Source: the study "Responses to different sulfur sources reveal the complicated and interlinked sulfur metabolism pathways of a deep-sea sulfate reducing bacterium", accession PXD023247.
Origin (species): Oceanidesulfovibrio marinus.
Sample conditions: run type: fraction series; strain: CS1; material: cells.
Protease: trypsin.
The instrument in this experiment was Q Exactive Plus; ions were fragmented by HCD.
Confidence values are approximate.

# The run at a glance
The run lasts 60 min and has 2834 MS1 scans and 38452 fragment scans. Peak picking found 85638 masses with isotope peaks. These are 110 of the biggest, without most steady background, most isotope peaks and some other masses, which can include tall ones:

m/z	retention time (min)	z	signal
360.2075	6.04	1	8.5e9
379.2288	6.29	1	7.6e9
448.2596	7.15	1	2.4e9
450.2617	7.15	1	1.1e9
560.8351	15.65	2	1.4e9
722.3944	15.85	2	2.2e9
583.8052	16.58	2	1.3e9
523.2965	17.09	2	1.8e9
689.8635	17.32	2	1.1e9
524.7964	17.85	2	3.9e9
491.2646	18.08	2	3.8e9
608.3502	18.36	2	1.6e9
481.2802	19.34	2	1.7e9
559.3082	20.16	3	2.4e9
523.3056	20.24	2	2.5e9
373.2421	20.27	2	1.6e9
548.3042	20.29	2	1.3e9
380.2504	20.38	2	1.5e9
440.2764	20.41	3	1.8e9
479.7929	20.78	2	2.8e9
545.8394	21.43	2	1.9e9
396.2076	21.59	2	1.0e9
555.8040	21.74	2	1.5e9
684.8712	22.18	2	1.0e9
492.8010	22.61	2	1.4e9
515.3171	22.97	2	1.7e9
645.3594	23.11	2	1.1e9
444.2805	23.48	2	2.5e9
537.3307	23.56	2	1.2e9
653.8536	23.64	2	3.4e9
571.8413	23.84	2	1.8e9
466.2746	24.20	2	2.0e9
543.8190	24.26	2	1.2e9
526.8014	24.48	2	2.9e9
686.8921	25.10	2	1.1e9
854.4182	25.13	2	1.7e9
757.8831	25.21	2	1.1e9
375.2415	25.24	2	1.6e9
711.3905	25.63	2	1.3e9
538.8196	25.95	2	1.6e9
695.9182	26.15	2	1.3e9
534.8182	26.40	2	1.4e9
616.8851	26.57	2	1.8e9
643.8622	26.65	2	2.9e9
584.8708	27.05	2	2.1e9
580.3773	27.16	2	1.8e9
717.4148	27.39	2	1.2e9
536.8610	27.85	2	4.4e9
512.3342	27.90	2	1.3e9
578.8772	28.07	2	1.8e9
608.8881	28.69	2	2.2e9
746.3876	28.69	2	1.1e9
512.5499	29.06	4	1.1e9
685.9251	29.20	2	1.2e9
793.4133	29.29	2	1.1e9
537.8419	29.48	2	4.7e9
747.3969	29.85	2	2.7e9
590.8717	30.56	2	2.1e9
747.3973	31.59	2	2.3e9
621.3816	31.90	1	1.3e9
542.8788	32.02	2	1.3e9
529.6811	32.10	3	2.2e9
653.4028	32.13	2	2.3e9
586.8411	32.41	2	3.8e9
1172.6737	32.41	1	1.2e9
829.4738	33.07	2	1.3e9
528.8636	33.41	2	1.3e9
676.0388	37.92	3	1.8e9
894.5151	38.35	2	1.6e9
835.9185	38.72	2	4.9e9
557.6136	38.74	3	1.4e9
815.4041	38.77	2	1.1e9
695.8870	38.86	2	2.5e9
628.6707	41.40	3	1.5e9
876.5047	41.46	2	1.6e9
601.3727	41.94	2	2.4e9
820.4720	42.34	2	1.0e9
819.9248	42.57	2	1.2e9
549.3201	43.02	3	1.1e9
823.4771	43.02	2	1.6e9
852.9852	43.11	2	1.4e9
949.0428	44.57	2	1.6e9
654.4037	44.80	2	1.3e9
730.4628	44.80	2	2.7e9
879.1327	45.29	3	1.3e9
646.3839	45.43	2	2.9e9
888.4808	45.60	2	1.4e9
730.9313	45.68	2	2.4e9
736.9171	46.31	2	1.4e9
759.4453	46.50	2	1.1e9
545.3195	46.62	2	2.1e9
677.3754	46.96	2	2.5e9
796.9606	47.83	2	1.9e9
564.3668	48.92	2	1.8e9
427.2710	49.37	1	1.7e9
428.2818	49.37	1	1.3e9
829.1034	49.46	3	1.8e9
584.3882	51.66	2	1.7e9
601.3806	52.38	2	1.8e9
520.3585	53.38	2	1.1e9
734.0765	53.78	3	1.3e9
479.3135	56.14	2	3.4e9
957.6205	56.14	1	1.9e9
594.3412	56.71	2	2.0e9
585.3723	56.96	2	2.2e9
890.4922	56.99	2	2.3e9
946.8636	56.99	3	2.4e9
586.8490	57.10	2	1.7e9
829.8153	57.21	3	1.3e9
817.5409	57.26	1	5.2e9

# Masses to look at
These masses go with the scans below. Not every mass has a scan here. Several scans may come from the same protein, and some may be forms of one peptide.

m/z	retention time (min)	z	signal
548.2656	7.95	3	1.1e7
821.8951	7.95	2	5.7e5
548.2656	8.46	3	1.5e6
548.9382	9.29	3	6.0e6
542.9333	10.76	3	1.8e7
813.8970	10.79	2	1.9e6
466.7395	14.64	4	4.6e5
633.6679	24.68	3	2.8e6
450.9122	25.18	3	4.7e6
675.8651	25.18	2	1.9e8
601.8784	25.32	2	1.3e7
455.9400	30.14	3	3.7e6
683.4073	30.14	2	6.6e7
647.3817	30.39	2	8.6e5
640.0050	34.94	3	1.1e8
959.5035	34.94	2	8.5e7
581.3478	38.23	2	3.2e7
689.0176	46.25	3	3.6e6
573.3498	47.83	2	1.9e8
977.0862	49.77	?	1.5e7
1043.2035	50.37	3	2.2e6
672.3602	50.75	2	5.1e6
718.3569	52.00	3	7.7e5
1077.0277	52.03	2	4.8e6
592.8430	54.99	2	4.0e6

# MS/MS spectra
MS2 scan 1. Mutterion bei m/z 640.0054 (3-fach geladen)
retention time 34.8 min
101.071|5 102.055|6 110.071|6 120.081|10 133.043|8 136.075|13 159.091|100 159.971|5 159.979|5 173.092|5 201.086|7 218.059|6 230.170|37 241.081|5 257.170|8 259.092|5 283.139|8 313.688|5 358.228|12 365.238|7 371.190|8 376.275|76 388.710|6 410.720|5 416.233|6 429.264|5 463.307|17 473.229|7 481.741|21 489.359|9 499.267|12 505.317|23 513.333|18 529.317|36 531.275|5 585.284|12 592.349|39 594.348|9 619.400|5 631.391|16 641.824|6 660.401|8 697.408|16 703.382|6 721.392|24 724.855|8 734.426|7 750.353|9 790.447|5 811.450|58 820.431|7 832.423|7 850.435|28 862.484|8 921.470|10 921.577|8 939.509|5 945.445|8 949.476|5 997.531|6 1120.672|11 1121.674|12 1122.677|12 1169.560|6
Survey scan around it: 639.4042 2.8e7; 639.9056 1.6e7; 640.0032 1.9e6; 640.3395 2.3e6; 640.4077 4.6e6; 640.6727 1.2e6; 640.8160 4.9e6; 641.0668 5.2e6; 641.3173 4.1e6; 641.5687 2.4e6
Labelled peaks: 376.275: y1 +K[TMT6plex], 505.317: y2 +E, 592.349: y3 +S, 721.392: y4 +E, 850.435: y5 +E, 921.470: y6 +A, 416.233: b2 +[TMT6plex]-GE, 529.317: b3 +L, 697.408: b5 +PA, 811.450: b6 +N, 997.531: b7 +W, 703.382: y4-H2O, 832.423: y5-H2O, 173.092: internal AE-CO, 201.086: internal AE, 241.081: internal EE-H2O, 259.092: internal EE, 283.139: internal PAN, 102.055: immonium E, 159.091: immonium W, 230.170: whole tag
Top candidate: [TMT6plex]-GELPANWAEESEK[TMT6plex]
Conf.: 0.99

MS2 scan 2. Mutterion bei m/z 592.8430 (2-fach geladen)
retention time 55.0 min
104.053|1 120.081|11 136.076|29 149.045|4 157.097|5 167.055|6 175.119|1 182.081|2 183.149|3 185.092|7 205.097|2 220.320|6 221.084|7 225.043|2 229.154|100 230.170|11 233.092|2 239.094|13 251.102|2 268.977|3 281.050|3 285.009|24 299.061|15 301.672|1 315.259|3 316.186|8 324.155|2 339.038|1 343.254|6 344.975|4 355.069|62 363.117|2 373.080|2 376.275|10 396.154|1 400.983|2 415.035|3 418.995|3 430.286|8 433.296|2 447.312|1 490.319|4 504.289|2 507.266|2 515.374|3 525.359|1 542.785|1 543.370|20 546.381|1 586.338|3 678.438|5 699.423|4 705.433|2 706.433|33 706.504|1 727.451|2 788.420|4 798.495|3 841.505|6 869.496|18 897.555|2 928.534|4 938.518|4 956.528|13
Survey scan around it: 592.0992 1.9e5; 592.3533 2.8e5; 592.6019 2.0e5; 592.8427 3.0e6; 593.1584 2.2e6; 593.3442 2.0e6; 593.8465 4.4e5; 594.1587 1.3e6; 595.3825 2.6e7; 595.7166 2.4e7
Labelled peaks: 229.154: y2 +PL, 316.186: y3 +S, 343.254: b1 +[TMT6plex]-L, 430.286: b2 +S, 543.370: b3 +L, 706.433: b4 +Y, 869.496: b5 +Y, 956.528: b6 +S, 525.359: b3-H2O, 938.518: b6-H2O, 315.259: a1, 515.374: a3, 678.438: a4, 841.505: a5, 928.534: a6, 157.097: internal SP-CO, 185.092: internal SP, 233.092: internal YS-H2O, 251.102: internal YS, 136.076: immonium Y, 230.170: whole tag
Top candidate: [TMT6plex]-LSLYYSPL
Conf.: 0.98

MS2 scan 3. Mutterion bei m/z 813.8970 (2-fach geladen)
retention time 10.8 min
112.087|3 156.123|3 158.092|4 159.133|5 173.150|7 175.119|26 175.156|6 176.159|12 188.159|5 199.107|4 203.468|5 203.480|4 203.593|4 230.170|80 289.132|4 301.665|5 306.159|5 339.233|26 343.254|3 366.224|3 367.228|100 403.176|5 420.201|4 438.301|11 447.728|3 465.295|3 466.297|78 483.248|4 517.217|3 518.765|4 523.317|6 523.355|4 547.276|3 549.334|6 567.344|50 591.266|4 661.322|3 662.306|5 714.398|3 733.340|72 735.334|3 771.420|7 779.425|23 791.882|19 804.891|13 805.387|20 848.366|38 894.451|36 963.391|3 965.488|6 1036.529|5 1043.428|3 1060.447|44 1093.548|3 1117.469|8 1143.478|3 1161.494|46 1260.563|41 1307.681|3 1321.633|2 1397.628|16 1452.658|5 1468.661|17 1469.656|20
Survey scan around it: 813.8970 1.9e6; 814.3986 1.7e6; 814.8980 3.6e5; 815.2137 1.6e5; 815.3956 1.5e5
Labelled peaks: 175.119: y1 +R, 306.159: y2 +M, 420.201: y3 +N, 591.266: y5 +GN, 662.306: y6 +A, 733.340: y7 +A, 848.366: y8 +D, 963.391: y9 +D, 1060.447: y10 +P, 1161.494: y11 +T, 1260.563: y12 +V, 367.228: b1 +[TMT6plex]-H, 466.297: b2 +V, 567.344: b3 +T, 779.425: b5 +PD, 894.451: b6 +D, 447.728: b6^2, 965.488: b7 +A, 483.248: b7^2, 1036.529: b8 +A, 518.765: b8^2, 1093.548: b9 +G, 547.276: b9^2, 1321.633: b11 +NN, 661.322: b11^2, 158.092: y1-NH3, 289.132: y2-NH3, 403.176: y3-NH3, 517.217: y4-NH3, 1043.428: y10-NH3, 1143.478: y11-H2O, 549.334: b3-H2O, 339.233: a1, 438.301: a2, 804.891: precursor-H2O^2, 805.387: precursor-NH3^2, 199.107: internal TP, 112.087: immonium R-NH3, 230.170: whole tag
Top candidate: [TMT6plex]-HVTPDDAAGNNMR
Conf.: 0.99

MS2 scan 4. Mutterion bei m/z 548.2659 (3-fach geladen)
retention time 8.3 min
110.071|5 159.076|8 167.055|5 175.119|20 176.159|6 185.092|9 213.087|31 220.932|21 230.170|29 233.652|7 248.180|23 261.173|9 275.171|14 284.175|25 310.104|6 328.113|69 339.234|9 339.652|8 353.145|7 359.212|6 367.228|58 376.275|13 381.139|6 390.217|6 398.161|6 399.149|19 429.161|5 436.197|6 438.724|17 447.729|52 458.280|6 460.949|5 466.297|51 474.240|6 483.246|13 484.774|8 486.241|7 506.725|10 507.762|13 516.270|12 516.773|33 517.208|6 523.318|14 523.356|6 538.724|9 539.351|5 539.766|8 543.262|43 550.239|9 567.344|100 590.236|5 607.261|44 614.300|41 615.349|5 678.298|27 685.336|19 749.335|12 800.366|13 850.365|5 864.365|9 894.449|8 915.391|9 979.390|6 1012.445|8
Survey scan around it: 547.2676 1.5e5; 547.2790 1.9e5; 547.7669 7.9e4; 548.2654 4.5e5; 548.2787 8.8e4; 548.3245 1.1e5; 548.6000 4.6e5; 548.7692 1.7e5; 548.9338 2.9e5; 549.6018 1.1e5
Against scan 3, this peptide measures about 16.00 Da heavier. The peaks in common include scan 3's b1, b2, b3, b6, b6^2, b7^2 and y1. Shifted by that mass: scan 3's y3 to 436.197, y5 to 607.261, y6 to 678.298, y7 to 749.335, y8 to 864.365.
Labelled peaks: 175.119: y1 +R, 436.197: y3 +NM[Oxidation], 550.239: y4 +N, 607.261: y5 +G, 678.298: y6 +A, 339.652: y6^2, 749.335: y7 +A, 864.365: y8 +D, 979.390: y9 +D, 538.724: y10^2 +P, 367.228: b1 +[TMT6plex]-H, 466.297: b2 +V, 233.652: b2^2, 567.344: b3 +T, 284.175: b3^2, 390.217: b5^2 +PD, 894.449: b6 +D, 447.729: b6^2, 483.246: b7^2 +A, 486.241: y4-CH4SO, 543.262: y5-CH4SO, 590.236: y5-NH3, 614.300: y6-CH4SO, 685.336: y7-CH4SO, 800.366: y8-CH4SO, 915.391: y9-CH4SO, 1012.445: y10-CH4SO, 506.725: y10-CH4SO^2, 275.171: b3-H2O^2, 438.724: b6-H2O^2, 474.240: b7-H2O^2, 339.234: a1, 539.351: a3, 185.092: internal PD-CO, 213.087: internal PD, 328.113: internal PDD, 399.149: internal PDDA, 429.161: internal TPDD, 110.071: immonium H, 230.170: whole tag
Top candidate: [TMT6plex]-HVTPDDAAGNNM[Oxidation]R
Conf.: 0.99

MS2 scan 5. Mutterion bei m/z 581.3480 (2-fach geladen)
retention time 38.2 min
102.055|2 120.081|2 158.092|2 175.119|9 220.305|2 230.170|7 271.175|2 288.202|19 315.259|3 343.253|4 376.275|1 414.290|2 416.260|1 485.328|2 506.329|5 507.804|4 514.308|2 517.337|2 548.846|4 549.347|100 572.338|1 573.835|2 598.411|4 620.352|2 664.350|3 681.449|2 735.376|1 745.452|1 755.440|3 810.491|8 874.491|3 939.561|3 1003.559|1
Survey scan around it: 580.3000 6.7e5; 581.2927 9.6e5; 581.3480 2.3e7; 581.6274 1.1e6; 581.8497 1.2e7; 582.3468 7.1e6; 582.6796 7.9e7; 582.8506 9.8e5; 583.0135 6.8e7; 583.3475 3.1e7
Labelled peaks: 175.119: y1 +R, 288.202: y2 +I, 343.253: b1 +[TMT6plex]-L, 414.290: b2 +A, 485.328: b3 +A, 598.411: b4 +L, 745.452: b5 +M[Oxidation], 874.491: b6 +E, 158.092: y1-NH3, 271.175: y2-NH3, 755.440: y7-CH4SO, 681.449: b5-CH4SO, 810.491: b6-CH4SO, 315.259: a1, 549.347: precursor-CH4SO^2, 572.338: precursor-H2O^2, 102.055: immonium E, 230.170: whole tag
Top candidate: [TMT6plex]-LAALM[Oxidation]EIR
Conf.: 0.99

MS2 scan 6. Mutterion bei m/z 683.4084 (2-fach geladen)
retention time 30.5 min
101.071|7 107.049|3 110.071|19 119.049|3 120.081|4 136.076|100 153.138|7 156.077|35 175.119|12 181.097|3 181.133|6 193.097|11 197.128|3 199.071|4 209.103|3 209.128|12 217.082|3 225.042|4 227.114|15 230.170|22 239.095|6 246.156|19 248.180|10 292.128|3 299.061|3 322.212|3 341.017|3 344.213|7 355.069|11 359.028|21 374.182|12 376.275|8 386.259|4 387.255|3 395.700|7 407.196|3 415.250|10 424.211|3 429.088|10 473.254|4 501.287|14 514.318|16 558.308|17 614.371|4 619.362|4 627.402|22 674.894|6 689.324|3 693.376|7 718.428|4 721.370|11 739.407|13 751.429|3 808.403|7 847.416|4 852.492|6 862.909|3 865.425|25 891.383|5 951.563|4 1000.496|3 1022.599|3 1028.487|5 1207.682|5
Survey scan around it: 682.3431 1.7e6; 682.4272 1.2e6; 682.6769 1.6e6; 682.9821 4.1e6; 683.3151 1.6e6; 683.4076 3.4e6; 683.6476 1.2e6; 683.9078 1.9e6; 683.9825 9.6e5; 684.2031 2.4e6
Labelled peaks: 175.119: y1 +R, 246.156: y2 +A, 739.407: y7, 852.492: y8 +L, 951.563: y9 +V, 1022.599: y10 +A, 344.213: b1 +[TMT6plex]-N, 415.250: b2 +A, 514.318: b3 +V, 627.402: b4 +L, 387.255: a2, 674.894: precursor-NH3^2, 230.170: whole tag
Top candidate: [TMT6plex]-NAVLPPAVEAR
Conf.: 0.99

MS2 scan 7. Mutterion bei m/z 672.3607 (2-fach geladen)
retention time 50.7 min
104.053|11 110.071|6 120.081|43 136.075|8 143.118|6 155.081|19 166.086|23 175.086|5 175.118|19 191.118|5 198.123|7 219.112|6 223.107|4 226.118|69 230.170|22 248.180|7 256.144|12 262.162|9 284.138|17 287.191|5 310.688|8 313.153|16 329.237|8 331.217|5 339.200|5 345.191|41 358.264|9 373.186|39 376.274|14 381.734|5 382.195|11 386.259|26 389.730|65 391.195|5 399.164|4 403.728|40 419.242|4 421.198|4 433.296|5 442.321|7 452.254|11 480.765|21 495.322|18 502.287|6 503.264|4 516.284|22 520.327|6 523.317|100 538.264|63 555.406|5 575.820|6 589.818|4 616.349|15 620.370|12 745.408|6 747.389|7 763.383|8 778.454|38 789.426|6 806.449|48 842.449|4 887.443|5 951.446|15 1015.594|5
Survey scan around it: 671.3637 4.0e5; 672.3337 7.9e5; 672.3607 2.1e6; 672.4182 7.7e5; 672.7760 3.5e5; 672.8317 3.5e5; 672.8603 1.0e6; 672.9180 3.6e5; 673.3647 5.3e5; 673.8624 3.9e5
Labelled peaks: 166.086: y1 +F, 313.153: y2 +F, 538.264: y5 +PGA, 287.191: b1 +[TMT6plex]-G, 386.259: b2 +V, 523.317: b3 +H, 620.370: b4 +P, 806.449: b5 +W, 403.728: b5^2, 452.254: b6^2 +P, 480.765: b7^2 +G, 516.284: b8^2 +A, 589.818: b9^2 +F, 358.264: a2, 495.322: a3, 778.454: a5, 155.081: internal PG, 191.118: internal AF-CO, 219.112: internal AF, 226.118: internal PGA, 256.144: internal PW-CO, 284.138: internal PW, 373.186: internal PGAF, 421.198: internal HPW, 110.071: immonium H, 120.081: immonium F, 230.170: whole tag
Top candidate: [TMT6plex]-GVHPWPGAFF
Conf.: 0.99

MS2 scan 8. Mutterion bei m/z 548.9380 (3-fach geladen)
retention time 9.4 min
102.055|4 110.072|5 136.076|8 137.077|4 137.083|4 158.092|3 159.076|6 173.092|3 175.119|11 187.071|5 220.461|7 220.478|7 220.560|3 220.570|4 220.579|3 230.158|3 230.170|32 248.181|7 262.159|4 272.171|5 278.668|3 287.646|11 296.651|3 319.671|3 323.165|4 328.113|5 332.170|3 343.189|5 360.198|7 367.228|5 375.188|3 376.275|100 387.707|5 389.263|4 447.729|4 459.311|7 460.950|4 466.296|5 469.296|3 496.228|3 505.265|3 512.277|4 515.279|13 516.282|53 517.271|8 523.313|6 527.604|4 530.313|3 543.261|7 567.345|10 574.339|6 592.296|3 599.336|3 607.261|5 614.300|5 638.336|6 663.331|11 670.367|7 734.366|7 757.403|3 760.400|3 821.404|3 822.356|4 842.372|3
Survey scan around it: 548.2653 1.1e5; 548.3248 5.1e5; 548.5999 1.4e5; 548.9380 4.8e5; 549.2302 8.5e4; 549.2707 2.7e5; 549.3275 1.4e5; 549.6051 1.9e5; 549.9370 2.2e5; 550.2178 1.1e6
Labelled peaks: 175.119: y1 +R, 607.261: y5, 367.228: b1 +[TMT6plex]-H, 466.296: b2 +V, 567.345: b3 +T, 447.729: b6^2 +PDD, 158.092: y1-NH3, 543.261: y5-CH4SO, 614.300: y6-CH4SO, 110.072: immonium H, 230.170: whole tag
Top candidate: [TMT6plex]-HVTPDDAAGNNM[Oxidation]R selected as M+2
Conf.: 0.30

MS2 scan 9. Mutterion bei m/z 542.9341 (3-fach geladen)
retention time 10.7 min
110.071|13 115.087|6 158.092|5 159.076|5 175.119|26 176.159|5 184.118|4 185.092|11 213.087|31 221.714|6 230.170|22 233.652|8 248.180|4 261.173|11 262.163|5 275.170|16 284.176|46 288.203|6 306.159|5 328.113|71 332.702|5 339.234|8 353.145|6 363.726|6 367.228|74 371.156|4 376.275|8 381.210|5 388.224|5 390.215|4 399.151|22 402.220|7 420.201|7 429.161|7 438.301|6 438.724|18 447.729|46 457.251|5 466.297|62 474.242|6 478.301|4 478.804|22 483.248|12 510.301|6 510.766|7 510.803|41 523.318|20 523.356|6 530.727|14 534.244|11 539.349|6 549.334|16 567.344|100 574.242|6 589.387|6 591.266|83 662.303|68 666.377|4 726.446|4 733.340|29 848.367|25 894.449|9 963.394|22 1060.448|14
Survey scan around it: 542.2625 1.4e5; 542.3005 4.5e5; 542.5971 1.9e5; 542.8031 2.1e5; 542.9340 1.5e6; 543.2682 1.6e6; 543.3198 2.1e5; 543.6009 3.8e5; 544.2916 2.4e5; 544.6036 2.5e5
Same neutral mass as scan 3, in a different charge state and at about the same time. The peaks in common include that scan's y2, y3, y5, y6, y7, y8, y9 and y10.
Labelled peaks: 175.119: y1 +R, 306.159: y2 +M, 420.201: y3 +N, 534.244: y4 +N, 591.266: y5 +G, 662.303: y6 +A, 733.340: y7 +A, 848.367: y8 +D, 963.394: y9 +D, 1060.448: y10 +P, 530.727: y10^2, 367.228: b1 +[TMT6plex]-H, 184.118: b1^2, 466.297: b2 +V, 233.652: b2^2, 567.344: b3 +T, 284.176: b3^2, 332.702: b4^2 +P, 390.215: b5^2 +D, 894.449: b6 +D, 447.729: b6^2, 483.248: b7^2 +A, 158.092: y1-NH3, 574.242: y5-NH3, 549.334: b3-H2O, 275.170: b3-H2O^2, 381.210: b5-H2O^2, 438.724: b6-H2O^2, 474.242: b7-H2O^2, 339.234: a1, 438.301: a2, 539.349: a3, 185.092: internal PD-CO, 213.087: internal PD, 328.113: internal PDD, 399.151: internal PDDA, 429.161: internal TPDD, 110.071: immonium H, 230.170: whole tag
Top candidate: [TMT6plex]-HVTPDDAAGNNMR
Conf.: 0.99

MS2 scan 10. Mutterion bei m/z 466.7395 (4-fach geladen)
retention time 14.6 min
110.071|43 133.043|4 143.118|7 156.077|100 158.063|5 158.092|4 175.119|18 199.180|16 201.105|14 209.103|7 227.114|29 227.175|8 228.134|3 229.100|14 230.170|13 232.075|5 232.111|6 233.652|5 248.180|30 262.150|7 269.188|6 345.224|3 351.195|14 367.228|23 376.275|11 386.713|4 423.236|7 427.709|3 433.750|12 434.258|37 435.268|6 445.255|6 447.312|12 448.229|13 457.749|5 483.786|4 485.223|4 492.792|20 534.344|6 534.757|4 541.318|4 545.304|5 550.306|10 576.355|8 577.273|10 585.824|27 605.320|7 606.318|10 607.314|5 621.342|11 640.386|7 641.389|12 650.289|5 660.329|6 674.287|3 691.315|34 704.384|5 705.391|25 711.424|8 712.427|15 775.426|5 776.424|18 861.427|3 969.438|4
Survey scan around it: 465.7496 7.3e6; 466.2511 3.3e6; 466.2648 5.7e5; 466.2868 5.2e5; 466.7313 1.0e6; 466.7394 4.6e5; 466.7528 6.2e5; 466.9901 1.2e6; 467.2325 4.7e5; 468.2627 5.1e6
Labelled peaks: 175.119: y1 +R, 345.224: y3 +AV, 545.304: y5 +AE, 660.329: y6 +D, 427.709: y8^2 +GH, 969.438: y9 +D, 485.223: y9^2, 534.757: y10^2 +V, 650.289: y12^2 +AC[Carbamidomethyl], 367.228: b1 +[TMT6plex]-H, 233.652: b2^2 +V, 158.092: y1-NH3, 691.315: y13-NH3^2, 110.071: immonium H, 133.043: immonium C(cam), 230.170: whole tag
Top candidate: [TMT6plex]-HVVAC[Carbamidomethyl]VDGHDAEAVR
Conf.: 0.99

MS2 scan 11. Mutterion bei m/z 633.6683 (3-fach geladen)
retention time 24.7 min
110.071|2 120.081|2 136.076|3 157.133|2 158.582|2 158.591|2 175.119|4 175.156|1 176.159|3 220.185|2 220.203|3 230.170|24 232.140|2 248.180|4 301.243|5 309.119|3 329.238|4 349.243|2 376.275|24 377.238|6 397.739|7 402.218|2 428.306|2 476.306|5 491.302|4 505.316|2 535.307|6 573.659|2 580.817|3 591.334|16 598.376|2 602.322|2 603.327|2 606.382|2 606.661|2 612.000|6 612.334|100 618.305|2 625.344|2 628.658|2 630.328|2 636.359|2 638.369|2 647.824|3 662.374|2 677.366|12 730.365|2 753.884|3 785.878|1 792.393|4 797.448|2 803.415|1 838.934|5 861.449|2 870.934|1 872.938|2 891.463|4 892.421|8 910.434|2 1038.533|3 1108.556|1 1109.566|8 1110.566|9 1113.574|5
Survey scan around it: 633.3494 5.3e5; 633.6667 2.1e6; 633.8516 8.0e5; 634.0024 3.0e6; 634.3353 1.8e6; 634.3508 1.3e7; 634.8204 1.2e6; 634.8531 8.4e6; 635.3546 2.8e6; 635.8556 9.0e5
Labelled peaks: 376.275: y1 +K[TMT6plex], 491.302: y2 +D, 638.369: y3 +F, 397.739: y4^2 +R, 785.878: y11^2, 329.238: b1 +[TMT6plex]-V, 428.306: b2 +V, 662.374: b4 +SM[Oxidation], 753.884: y11-CH4SO^2, 598.376: b4-CH4SO, 301.243: a1, 612.334: precursor-CH4SO^3, 120.081: immonium F, 230.170: whole tag
Top candidate: [TMT6plex]-VVSM[Oxidation]PC[Carbamidomethyl]ADRFDK[TMT6plex]
Conf.: 0.99
Probable second peptide in the scan: [TMT6plex]-FVDGEDK[TMT6plex], charge 2, m/z 634.35; its peaks: 476.306: b2, 591.334: b3, 677.366: y4, 792.393: y5, 891.463: y6, 892.421: b6

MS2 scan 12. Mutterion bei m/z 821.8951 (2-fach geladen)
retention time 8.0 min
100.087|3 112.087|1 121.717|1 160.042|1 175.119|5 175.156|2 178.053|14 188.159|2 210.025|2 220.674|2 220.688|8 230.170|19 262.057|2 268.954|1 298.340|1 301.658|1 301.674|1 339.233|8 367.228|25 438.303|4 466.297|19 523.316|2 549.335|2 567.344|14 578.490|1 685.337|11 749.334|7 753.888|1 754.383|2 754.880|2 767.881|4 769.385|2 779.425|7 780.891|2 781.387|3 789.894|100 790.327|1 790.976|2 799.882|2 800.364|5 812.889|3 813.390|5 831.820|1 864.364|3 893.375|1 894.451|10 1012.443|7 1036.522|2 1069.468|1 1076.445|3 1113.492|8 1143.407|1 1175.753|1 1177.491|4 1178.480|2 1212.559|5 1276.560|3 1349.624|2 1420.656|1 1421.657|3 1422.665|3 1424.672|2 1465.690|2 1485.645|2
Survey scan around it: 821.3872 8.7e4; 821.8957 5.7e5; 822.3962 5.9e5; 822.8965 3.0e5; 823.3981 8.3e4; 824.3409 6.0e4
The same neutral mass as scan 4, at another charge and at about the same time. The peaks in common include that scan's b1, b2, b3, b6, y1, y7 and y8.
Labelled peaks: 175.119: y1 +R, 749.334: y7, 864.364: y8 +D, 1076.445: y10 +PD, 1177.491: y11 +T, 1276.560: y12 +V, 367.228: b1 +[TMT6plex]-H, 466.297: b2 +V, 567.344: b3 +T, 779.425: b5 +PD, 894.451: b6 +D, 1036.522: b8 +AA, 685.337: y7-CH4SO, 800.364: y8-CH4SO, 1012.443: y10-CH4SO, 1113.492: y11-CH4SO, 1212.559: y12-CH4SO, 549.335: b3-H2O, 339.233: a1, 438.303: a2, 789.894: precursor-CH4SO^2, 812.889: precursor-H2O^2, 112.087: immonium R-NH3, 230.170: whole tag, 813.390: precursor-H2O^2 13C
Top candidate: [TMT6plex]-HVTPDDAAGNNM[Oxidation]R
Conf.: 0.99

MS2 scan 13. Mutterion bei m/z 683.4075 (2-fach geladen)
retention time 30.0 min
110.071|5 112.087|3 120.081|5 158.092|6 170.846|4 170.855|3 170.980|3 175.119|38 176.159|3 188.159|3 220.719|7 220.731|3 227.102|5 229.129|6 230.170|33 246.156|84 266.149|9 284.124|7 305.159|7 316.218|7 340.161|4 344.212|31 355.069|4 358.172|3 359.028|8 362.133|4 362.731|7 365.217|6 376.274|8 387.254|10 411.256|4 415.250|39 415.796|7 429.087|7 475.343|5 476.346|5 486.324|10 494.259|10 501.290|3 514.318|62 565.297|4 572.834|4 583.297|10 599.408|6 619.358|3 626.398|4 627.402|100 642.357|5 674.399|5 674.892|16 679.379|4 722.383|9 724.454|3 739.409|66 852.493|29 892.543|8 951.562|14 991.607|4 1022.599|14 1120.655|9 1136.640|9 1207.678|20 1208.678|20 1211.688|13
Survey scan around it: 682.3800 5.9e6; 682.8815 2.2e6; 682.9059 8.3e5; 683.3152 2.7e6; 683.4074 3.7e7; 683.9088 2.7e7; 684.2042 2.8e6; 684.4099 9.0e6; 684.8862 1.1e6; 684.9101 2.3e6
Same precursor as scan 6. Shared peaks include scan 6's b3, b4, y1, y2, y7, y8, y9 and y10.
Labelled peaks: 175.119: y1 +R, 246.156: y2 +A, 642.357: y6, 739.409: y7 +P, 852.493: y8 +L, 951.562: y9 +V, 1022.599: y10 +A, 344.212: b1 +[TMT6plex]-N, 415.250: b2 +A, 514.318: b3 +V, 627.402: b4 +L, 724.454: b5 +P, 892.543: b7 +PA, 991.607: b8 +V, 1120.655: b9 +E, 158.092: y1-NH3, 229.129: y2-NH3, 358.172: y3-NH3, 722.383: y7-NH3, 316.218: a1, 387.254: a2, 486.324: a3, 599.408: a4, 674.399: precursor-H2O^2, 674.892: precursor-NH3^2, 266.149: internal PPA, 365.217: internal PPAV, 494.259: internal PPAVE, 565.297: internal PPAVEA, 112.087: immonium R-NH3, 230.170: whole tag
Top candidate: [TMT6plex]-NAVLPPAVEAR
Conf.: 0.99

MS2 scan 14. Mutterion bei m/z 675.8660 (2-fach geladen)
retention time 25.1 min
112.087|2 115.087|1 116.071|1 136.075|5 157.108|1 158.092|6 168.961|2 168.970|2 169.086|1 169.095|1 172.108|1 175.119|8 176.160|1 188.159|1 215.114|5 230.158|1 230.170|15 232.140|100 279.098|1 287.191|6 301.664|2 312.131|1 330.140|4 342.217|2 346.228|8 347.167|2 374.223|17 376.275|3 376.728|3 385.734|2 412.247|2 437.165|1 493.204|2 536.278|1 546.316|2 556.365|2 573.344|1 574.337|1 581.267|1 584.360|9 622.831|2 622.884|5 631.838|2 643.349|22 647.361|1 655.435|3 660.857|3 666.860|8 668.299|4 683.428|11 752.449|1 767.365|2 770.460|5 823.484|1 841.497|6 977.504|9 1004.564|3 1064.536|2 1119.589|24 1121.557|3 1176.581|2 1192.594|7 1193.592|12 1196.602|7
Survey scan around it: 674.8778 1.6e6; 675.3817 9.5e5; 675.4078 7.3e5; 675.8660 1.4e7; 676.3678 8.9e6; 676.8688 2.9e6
Labelled peaks: 175.119: y1 +R, 232.140: y2 +G, 347.167: y3 +D, 581.267: y5 +AY, 668.299: y6 +S, 767.365: y7 +V, 977.504: y9 +PL, 1064.536: y10 +S, 287.191: b1 +[TMT6plex]-G, 374.223: b2 +S, 584.360: b4 +PL, 683.428: b5 +V, 770.460: b6 +S, 841.497: b7 +A, 1004.564: b8 +Y, 1119.589: b9 +D, 157.108: y1-H2O, 158.092: y1-NH3, 215.114: y2-NH3, 330.140: y3-NH3, 493.204: y4-NH3, 752.449: b6-H2O, 823.484: b7-H2O, 346.228: a2, 556.365: a4, 655.435: a5, 666.860: precursor-H2O^2, 279.098: internal YD, 437.165: internal SAYD, 112.087: immonium R-NH3, 136.075: immonium Y, 230.170: whole tag
Top candidate: [TMT6plex]-GSPLVSAYDGR
Conf.: 0.99

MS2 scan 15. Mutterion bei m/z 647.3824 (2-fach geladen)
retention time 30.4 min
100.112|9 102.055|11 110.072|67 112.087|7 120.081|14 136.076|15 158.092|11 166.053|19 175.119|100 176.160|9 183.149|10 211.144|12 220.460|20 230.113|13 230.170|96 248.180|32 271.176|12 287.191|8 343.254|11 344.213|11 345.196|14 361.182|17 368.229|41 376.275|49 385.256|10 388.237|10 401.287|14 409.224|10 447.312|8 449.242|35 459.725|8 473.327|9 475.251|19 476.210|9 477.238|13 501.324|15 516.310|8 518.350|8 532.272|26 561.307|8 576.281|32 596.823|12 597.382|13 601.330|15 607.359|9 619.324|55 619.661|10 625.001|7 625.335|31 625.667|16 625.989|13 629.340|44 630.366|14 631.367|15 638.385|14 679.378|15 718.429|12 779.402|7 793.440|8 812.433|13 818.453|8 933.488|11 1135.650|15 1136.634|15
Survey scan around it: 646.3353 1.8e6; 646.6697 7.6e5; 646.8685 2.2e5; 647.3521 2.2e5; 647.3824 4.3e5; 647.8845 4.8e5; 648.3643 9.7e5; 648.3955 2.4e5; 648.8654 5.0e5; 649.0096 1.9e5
Labelled peaks: 376.275: y1 +K[TMT6plex], 607.359: y4 +SGS, 793.440: y5 +W, 287.191: b1 +[TMT6plex]-G, 388.237: b2 +T, 501.324: b3 +I, 473.327: a3, 230.170: whole tag
Top candidate: [TMT6plex]-GTIWSGSK[TMT6plex]
Conf.: 0.35
Also possible: [TMT6plex]-GTLWSGSK[TMT6plex] (prob. 0.35)

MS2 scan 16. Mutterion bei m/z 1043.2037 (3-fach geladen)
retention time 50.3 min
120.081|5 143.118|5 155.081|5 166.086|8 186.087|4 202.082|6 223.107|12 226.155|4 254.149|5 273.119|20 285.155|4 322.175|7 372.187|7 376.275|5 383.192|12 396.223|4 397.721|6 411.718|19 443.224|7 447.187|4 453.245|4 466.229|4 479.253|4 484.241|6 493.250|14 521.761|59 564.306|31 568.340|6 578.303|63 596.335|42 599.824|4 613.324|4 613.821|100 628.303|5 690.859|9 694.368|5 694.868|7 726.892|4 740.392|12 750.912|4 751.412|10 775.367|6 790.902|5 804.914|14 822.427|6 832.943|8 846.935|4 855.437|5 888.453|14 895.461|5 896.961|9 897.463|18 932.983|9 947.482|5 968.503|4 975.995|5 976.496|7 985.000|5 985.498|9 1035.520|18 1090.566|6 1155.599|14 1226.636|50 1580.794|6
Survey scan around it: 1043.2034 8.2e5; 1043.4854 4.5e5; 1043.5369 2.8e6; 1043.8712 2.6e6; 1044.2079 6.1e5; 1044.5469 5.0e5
Labelled peaks: 166.086: y1 +F, 223.107: y2 +G, 322.175: y3 +V, 596.335: b4, 822.427: b6 +PE, 411.718: b6^2, 985.498: b7 +Y, 493.250: b7^2, 521.761: b8^2 +G, 1155.599: b9 +L, 578.303: b9^2, 1226.636: b10 +A, 613.821: b10^2, 690.859: b12^2 +PG, 740.392: b13^2 +V, 804.914: b14^2 +E, 855.437: b15^2 +T, 985.000: b18^2 +TTG, 484.241: b7-H2O^2, 896.961: b16-H2O^2, 947.482: b17-H2O^2, 975.995: b18-H2O^2, 568.340: a4, 155.081: internal PG, 186.087: internal GQ, 202.082: internal SN, 254.149: internal PGV, 273.119: internal SNA, 285.155: internal NAV, 372.187: internal GISN, 383.192: internal PGVE, 396.223: internal PLGQ, 447.187: internal PEYG, 453.245: internal PLGQG, 120.081: immonium F, 897.463: b16-H2O^2 13C, 976.496: b18-H2O^2 13C
Top candidate: [TMT6plex]-TAGHPEYGLAPGVETTTGPLGQGISNAVGF
Conf.: 0.90

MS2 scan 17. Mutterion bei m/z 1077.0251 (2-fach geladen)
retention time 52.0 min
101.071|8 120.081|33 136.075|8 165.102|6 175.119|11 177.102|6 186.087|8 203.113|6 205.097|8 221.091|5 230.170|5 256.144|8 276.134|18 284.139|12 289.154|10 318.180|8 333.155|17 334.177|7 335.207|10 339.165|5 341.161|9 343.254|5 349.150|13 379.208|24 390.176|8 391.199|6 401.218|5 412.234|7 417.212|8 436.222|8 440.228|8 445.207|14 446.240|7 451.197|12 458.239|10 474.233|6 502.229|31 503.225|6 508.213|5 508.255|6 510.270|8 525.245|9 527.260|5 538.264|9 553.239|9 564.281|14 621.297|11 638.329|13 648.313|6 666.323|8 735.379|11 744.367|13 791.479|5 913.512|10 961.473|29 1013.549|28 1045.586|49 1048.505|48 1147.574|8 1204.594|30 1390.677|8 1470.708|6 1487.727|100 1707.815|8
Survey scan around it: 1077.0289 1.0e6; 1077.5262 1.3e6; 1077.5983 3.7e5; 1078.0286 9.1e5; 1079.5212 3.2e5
Labelled peaks: 175.119: y1 +R, 379.208: y3 +GF, 508.255: y4 +E, 735.379: y6 +NL, 961.473: y8 +PE, 1048.505: y9 +S, 1147.574: y10 +V, 1204.594: y11 +G, 1390.677: y12 +W, 1487.727: y13 +P, 744.367: y13^2, 1707.815: y15 +GY, 318.180: b3 +LGF, 446.240: b4 +Q, 666.323: b6 +GY, 1470.708: y13-NH3, 648.313: b6-H2O, 638.329: a6, 177.102: internal GF-CO, 186.087: internal QG, 205.097: internal GF, 221.091: internal GY, 256.144: internal PW-CO, 276.134: internal FQ, 284.139: internal PW, 333.155: internal GFQ, 341.161: internal PWG, 349.150: internal QGY, 390.176: internal GFQG, 440.228: internal PWGV, 527.260: internal PWGVS, 101.071: immonium Q, 120.081: immonium F, 136.075: immonium Y
Top candidate: LGFQGYPWGVSPENLEGFR
Conf.: 0.99

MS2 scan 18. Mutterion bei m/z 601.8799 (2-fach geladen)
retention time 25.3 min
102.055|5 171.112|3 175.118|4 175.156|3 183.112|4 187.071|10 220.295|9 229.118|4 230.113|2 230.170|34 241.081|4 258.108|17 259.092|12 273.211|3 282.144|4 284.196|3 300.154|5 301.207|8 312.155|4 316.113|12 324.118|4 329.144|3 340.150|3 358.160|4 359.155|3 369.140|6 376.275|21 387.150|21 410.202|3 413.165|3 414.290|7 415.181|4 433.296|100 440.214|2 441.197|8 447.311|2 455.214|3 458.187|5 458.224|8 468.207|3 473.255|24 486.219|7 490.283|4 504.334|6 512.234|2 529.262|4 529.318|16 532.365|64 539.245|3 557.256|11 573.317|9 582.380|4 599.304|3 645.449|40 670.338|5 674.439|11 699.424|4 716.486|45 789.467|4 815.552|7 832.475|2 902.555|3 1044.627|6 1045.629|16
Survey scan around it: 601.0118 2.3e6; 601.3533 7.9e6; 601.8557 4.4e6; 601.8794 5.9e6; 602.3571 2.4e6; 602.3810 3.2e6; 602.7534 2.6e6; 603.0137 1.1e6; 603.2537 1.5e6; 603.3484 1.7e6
Labelled peaks: 376.275: y1 +K[TMT6plex], 504.334: y2 +Q, 674.439: y4 +AV, 789.467: y5 +D, 902.555: y6 +L, 301.207: b1 +[TMT6plex]-A, 414.290: b2 +L, 529.318: b3 +D, 699.424: b5 +AV, 273.211: a1, 230.170: whole tag
Top candidate: [TMT6plex]-ALDAVQK[TMT6plex]
Conf.: 0.45
Also possible: [TMT6plex]-AIDAVQK[TMT6plex] (prob. 0.45)

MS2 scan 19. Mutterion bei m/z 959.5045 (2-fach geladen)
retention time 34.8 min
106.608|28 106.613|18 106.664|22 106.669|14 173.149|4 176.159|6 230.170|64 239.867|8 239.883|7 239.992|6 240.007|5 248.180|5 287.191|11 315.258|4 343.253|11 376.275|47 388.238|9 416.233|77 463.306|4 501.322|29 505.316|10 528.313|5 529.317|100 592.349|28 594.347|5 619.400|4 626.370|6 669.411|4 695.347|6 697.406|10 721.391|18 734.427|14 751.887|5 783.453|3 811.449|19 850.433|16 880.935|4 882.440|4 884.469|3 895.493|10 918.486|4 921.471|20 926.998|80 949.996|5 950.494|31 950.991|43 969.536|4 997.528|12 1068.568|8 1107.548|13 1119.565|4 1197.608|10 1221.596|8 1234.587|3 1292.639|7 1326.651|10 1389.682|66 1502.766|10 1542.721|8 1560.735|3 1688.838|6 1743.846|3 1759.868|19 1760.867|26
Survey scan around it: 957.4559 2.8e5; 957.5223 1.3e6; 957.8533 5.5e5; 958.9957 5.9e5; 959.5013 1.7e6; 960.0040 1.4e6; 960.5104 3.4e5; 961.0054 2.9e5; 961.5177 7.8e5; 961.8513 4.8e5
The same neutral mass as scan 1, at another charge and at about the same time. The peaks in common include scan 1's b6, b7, y1, y2, y3, y4, y5 and y6.
Labelled peaks: 376.275: y1 +K[TMT6plex], 505.316: y2 +E, 592.349: y3 +S, 721.391: y4 +E, 850.433: y5 +E, 921.471: y6 +A, 1107.548: y7 +W, 1221.596: y8 +N, 1292.639: y9 +A, 1389.682: y10 +P, 695.347: y10^2, 1502.766: y11 +L, 751.887: y11^2, 287.191: b1 +[TMT6plex]-G, 416.233: b2 +E, 529.317: b3 +L, 626.370: b4 +P, 697.406: b5 +A, 811.449: b6 +N, 997.528: b7 +W, 1068.568: b8 +A, 1197.608: b9 +E, 1326.651: b10 +E, 1542.721: b12 +SE, 388.238: a2, 501.322: a3, 669.411: a5, 783.453: a6, 969.536: a7, 950.494: precursor-H2O^2, 950.991: precursor-NH3^2, 230.170: whole tag
Top candidate: [TMT6plex]-GELPANWAEESEK[TMT6plex]
Conf.: 0.99

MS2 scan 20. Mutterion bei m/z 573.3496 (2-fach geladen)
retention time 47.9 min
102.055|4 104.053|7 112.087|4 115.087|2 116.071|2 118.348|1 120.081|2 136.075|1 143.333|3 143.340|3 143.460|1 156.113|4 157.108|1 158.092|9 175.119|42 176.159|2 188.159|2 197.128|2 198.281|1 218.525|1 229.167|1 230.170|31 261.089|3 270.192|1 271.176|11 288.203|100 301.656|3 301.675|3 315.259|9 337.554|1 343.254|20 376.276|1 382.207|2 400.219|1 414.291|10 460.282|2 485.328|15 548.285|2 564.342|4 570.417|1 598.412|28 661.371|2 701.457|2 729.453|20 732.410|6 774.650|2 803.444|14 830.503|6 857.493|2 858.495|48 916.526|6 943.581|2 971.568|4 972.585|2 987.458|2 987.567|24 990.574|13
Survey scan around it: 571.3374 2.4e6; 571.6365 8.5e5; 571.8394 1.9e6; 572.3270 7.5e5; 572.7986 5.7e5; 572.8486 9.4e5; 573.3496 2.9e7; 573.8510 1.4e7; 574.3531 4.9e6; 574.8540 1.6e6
Relative to scan 5, the neutral mass is about 16.00 Da lighter. Shared peaks include that scan's b1, b2, b3, b4, y1 and y2. Shifted by that mass: scan 5's b5 to 729.453, b6 to 858.495.
Labelled peaks: 175.119: y1 +R, 288.203: y2 +I, 548.285: y4 +ME, 661.371: y5 +L, 732.410: y6 +A, 803.444: y7 +A, 343.254: b1 +[TMT6plex]-L, 414.291: b2 +A, 485.328: b3 +A, 598.412: b4 +L, 729.453: b5 +M, 858.495: b6 +E, 157.108: y1-H2O, 158.092: y1-NH3, 270.192: y2-H2O, 271.176: y2-NH3, 400.219: y3-NH3, 315.259: a1, 570.417: a4, 701.457: a5, 830.503: a6, 564.342: precursor-H2O^2, 261.089: internal ME, 102.055: immonium E, 104.053: immonium M, 112.087: immonium R-NH3, 230.170: whole tag
Top candidate: [TMT6plex]-LAALMEIR
Conf.: 0.99

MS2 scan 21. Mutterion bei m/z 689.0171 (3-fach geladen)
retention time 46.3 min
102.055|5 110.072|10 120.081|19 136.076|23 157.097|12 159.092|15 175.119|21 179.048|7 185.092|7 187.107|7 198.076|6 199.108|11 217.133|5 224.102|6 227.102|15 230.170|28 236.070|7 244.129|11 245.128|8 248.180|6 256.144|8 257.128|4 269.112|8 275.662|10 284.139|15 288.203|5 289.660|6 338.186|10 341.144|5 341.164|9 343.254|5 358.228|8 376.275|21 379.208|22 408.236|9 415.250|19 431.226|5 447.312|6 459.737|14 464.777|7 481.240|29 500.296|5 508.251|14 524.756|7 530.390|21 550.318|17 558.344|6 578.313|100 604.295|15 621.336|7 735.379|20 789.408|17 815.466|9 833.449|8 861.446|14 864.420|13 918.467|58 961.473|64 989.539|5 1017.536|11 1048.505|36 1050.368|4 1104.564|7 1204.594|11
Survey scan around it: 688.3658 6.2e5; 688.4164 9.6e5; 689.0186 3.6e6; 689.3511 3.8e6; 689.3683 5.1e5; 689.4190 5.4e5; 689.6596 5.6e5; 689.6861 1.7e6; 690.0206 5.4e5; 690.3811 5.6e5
Relative to scan 17, the neutral mass is about 88.01 Da lighter. Recurring here: that scan's y1, y3, y4, y6, y8, y9 and y11. Moved by the same mass: scan 17's b4 to 358.228 (b1 here), b6 to 578.313 (b3 here).
Labelled peaks: 175.119: y1 +R, 379.208: y3 +GF, 508.251: y4 +E, 621.336: y5 +L, 735.379: y6 +N, 864.420: y7 +E, 961.473: y8 +P, 481.240: y8^2, 1048.505: y9 +S, 524.756: y9^2, 1204.594: y11 +GV, 358.228: b1 +[TMT6plex]-Q, 415.250: b2 +G, 578.313: b3 +Y, 861.446: b5 +PW, 918.467: b6 +G, 1017.536: b7 +V, 1104.564: b8 +S, 550.318: a3, 833.449: a5, 989.539: a7, 157.097: internal GV, 185.092: internal SP, 187.107: internal VS, 199.108: internal PE-CO, 227.102: internal PE, 244.129: internal GVS, 256.144: internal PW-CO, 284.139: internal PW, 341.144: internal PEN, 102.055: immonium E, 120.081: immonium F, 136.076: immonium Y, 159.092: immonium W, 230.170: whole tag
Top candidate: [TMT6plex]-QGYPWGVSPENLEGFR
Conf.: 0.99

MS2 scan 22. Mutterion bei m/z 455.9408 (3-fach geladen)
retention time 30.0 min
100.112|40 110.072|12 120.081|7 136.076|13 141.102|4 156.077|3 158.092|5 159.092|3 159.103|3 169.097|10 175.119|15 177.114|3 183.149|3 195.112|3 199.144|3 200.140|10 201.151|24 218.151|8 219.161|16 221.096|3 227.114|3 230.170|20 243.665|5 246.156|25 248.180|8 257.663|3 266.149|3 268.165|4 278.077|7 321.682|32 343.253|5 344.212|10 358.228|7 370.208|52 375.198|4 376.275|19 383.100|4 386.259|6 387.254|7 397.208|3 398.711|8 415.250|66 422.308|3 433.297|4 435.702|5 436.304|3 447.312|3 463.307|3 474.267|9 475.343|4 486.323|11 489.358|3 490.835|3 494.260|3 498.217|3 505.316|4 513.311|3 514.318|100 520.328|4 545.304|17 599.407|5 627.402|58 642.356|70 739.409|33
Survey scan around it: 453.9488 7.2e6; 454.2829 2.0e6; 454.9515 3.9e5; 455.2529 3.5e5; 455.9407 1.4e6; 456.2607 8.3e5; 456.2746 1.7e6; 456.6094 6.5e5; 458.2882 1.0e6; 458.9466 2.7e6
The same neutral mass as scan 13, at another charge and at about the same time. Recurring here: that scan's b1, b2, b3, b4, y1, y2, y6 and y7.
Labelled peaks: 175.119: y1 +R, 246.156: y2 +A, 375.198: y3 +E, 474.267: y4 +V, 545.304: y5 +A, 642.356: y6 +P, 321.682: y6^2, 739.409: y7 +P, 370.208: y7^2, 344.212: b1 +[TMT6plex]-N, 415.250: b2 +A, 514.318: b3 +V, 627.402: b4 +L, 158.092: y1-NH3, 387.254: a2, 486.323: a3, 599.407: a4, 141.102: internal PA-CO, 169.097: internal PA, 195.112: internal PP, 266.149: internal PPA, 268.165: internal PAV, 397.208: internal PAVE, 494.260: internal PPAVE, 230.170: whole tag
Top candidate: [TMT6plex]-NAVLPPAVEAR
Conf.: 0.99

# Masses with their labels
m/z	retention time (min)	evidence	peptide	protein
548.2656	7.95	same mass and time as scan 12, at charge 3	[TMT6plex]-HVTPDDAAGNNM[Oxidation]R	tkt
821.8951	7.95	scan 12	[TMT6plex]-HVTPDDAAGNNM[Oxidation]R	tkt
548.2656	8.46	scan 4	[TMT6plex]-HVTPDDAAGNNM[Oxidation]R	tkt
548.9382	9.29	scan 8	[TMT6plex]-HVTPDDAAGNNM[Oxidation]R selected as M+2 (only a guess)	tkt, if the peptide is right
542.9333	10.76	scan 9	[TMT6plex]-HVTPDDAAGNNMR	tkt
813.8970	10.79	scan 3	[TMT6plex]-HVTPDDAAGNNMR	tkt
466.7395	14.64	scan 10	[TMT6plex]-HVVAC[Carbamidomethyl]VDGHDAEAVR	tkt
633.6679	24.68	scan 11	[TMT6plex]-VVSM[Oxidation]PC[Carbamidomethyl]ADRFDK[TMT6plex]	tkt
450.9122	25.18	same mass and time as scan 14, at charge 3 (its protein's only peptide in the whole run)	[TMT6plex]-GSPLVSAYDGR	Serine protease (A0A6P1ZEB2) (rests on one peptide)
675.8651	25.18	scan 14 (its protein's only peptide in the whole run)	[TMT6plex]-GSPLVSAYDGR	Serine protease (A0A6P1ZEB2) (rests on one peptide)
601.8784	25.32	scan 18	[TMT6plex]-ALDAVQK[TMT6plex] (I or L uncertain)	tkt
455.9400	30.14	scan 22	[TMT6plex]-NAVLPPAVEAR	tkt
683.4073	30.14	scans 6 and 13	[TMT6plex]-NAVLPPAVEAR	tkt
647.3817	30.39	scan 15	[TMT6plex]-GTIWSGSK[TMT6plex] (only a guess)	tkt, if the peptide is right
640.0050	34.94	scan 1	[TMT6plex]-GELPANWAEESEK[TMT6plex]	tkt
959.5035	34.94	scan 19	[TMT6plex]-GELPANWAEESEK[TMT6plex]	tkt
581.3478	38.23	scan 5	[TMT6plex]-LAALM[Oxidation]EIR	tkt
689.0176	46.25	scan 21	[TMT6plex]-QGYPWGVSPENLEGFR	Uncharacterized protein (A0A6P1ZIC1)
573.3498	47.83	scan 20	[TMT6plex]-LAALMEIR	tkt
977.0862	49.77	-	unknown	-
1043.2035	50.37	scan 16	[TMT6plex]-TAGHPEYGLAPGVETTTGPLGQGISNAVGF	tkt
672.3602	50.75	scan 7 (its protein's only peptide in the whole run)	[TMT6plex]-GVHPWPGAFF	fmt (rests on one peptide)
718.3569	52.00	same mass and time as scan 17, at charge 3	LGFQGYPWGVSPENLEGFR	Uncharacterized protein (A0A6P1ZIC1)
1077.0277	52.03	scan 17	LGFQGYPWGVSPENLEGFR	Uncharacterized protein (A0A6P1ZIC1)
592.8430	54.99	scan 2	[TMT6plex]-LSLYYSPL	Uncharacterized protein (A0A6P1ZIC1)

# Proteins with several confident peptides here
- Scans 1, 3, 4, 5, 6, 9, 10, 11, 12, 13, 16, 18, 19, 20 and 22: 8 peptides of Transketolase (tkt, A0ABX6NI42). These scans cover residues 18-24, 100-129, 214-228, 334-346, 398-410, 451-458, 585-596 and 603-613 of its 670 residues. Scans 8 and 15 may belong here too.
- Scans 2, 17 and 21: 3 peptides of Uncharacterized protein (DQK91_12080, A0A6P1ZIC1). These scans cover residues 38-56 and 153-160 of its 200 residues.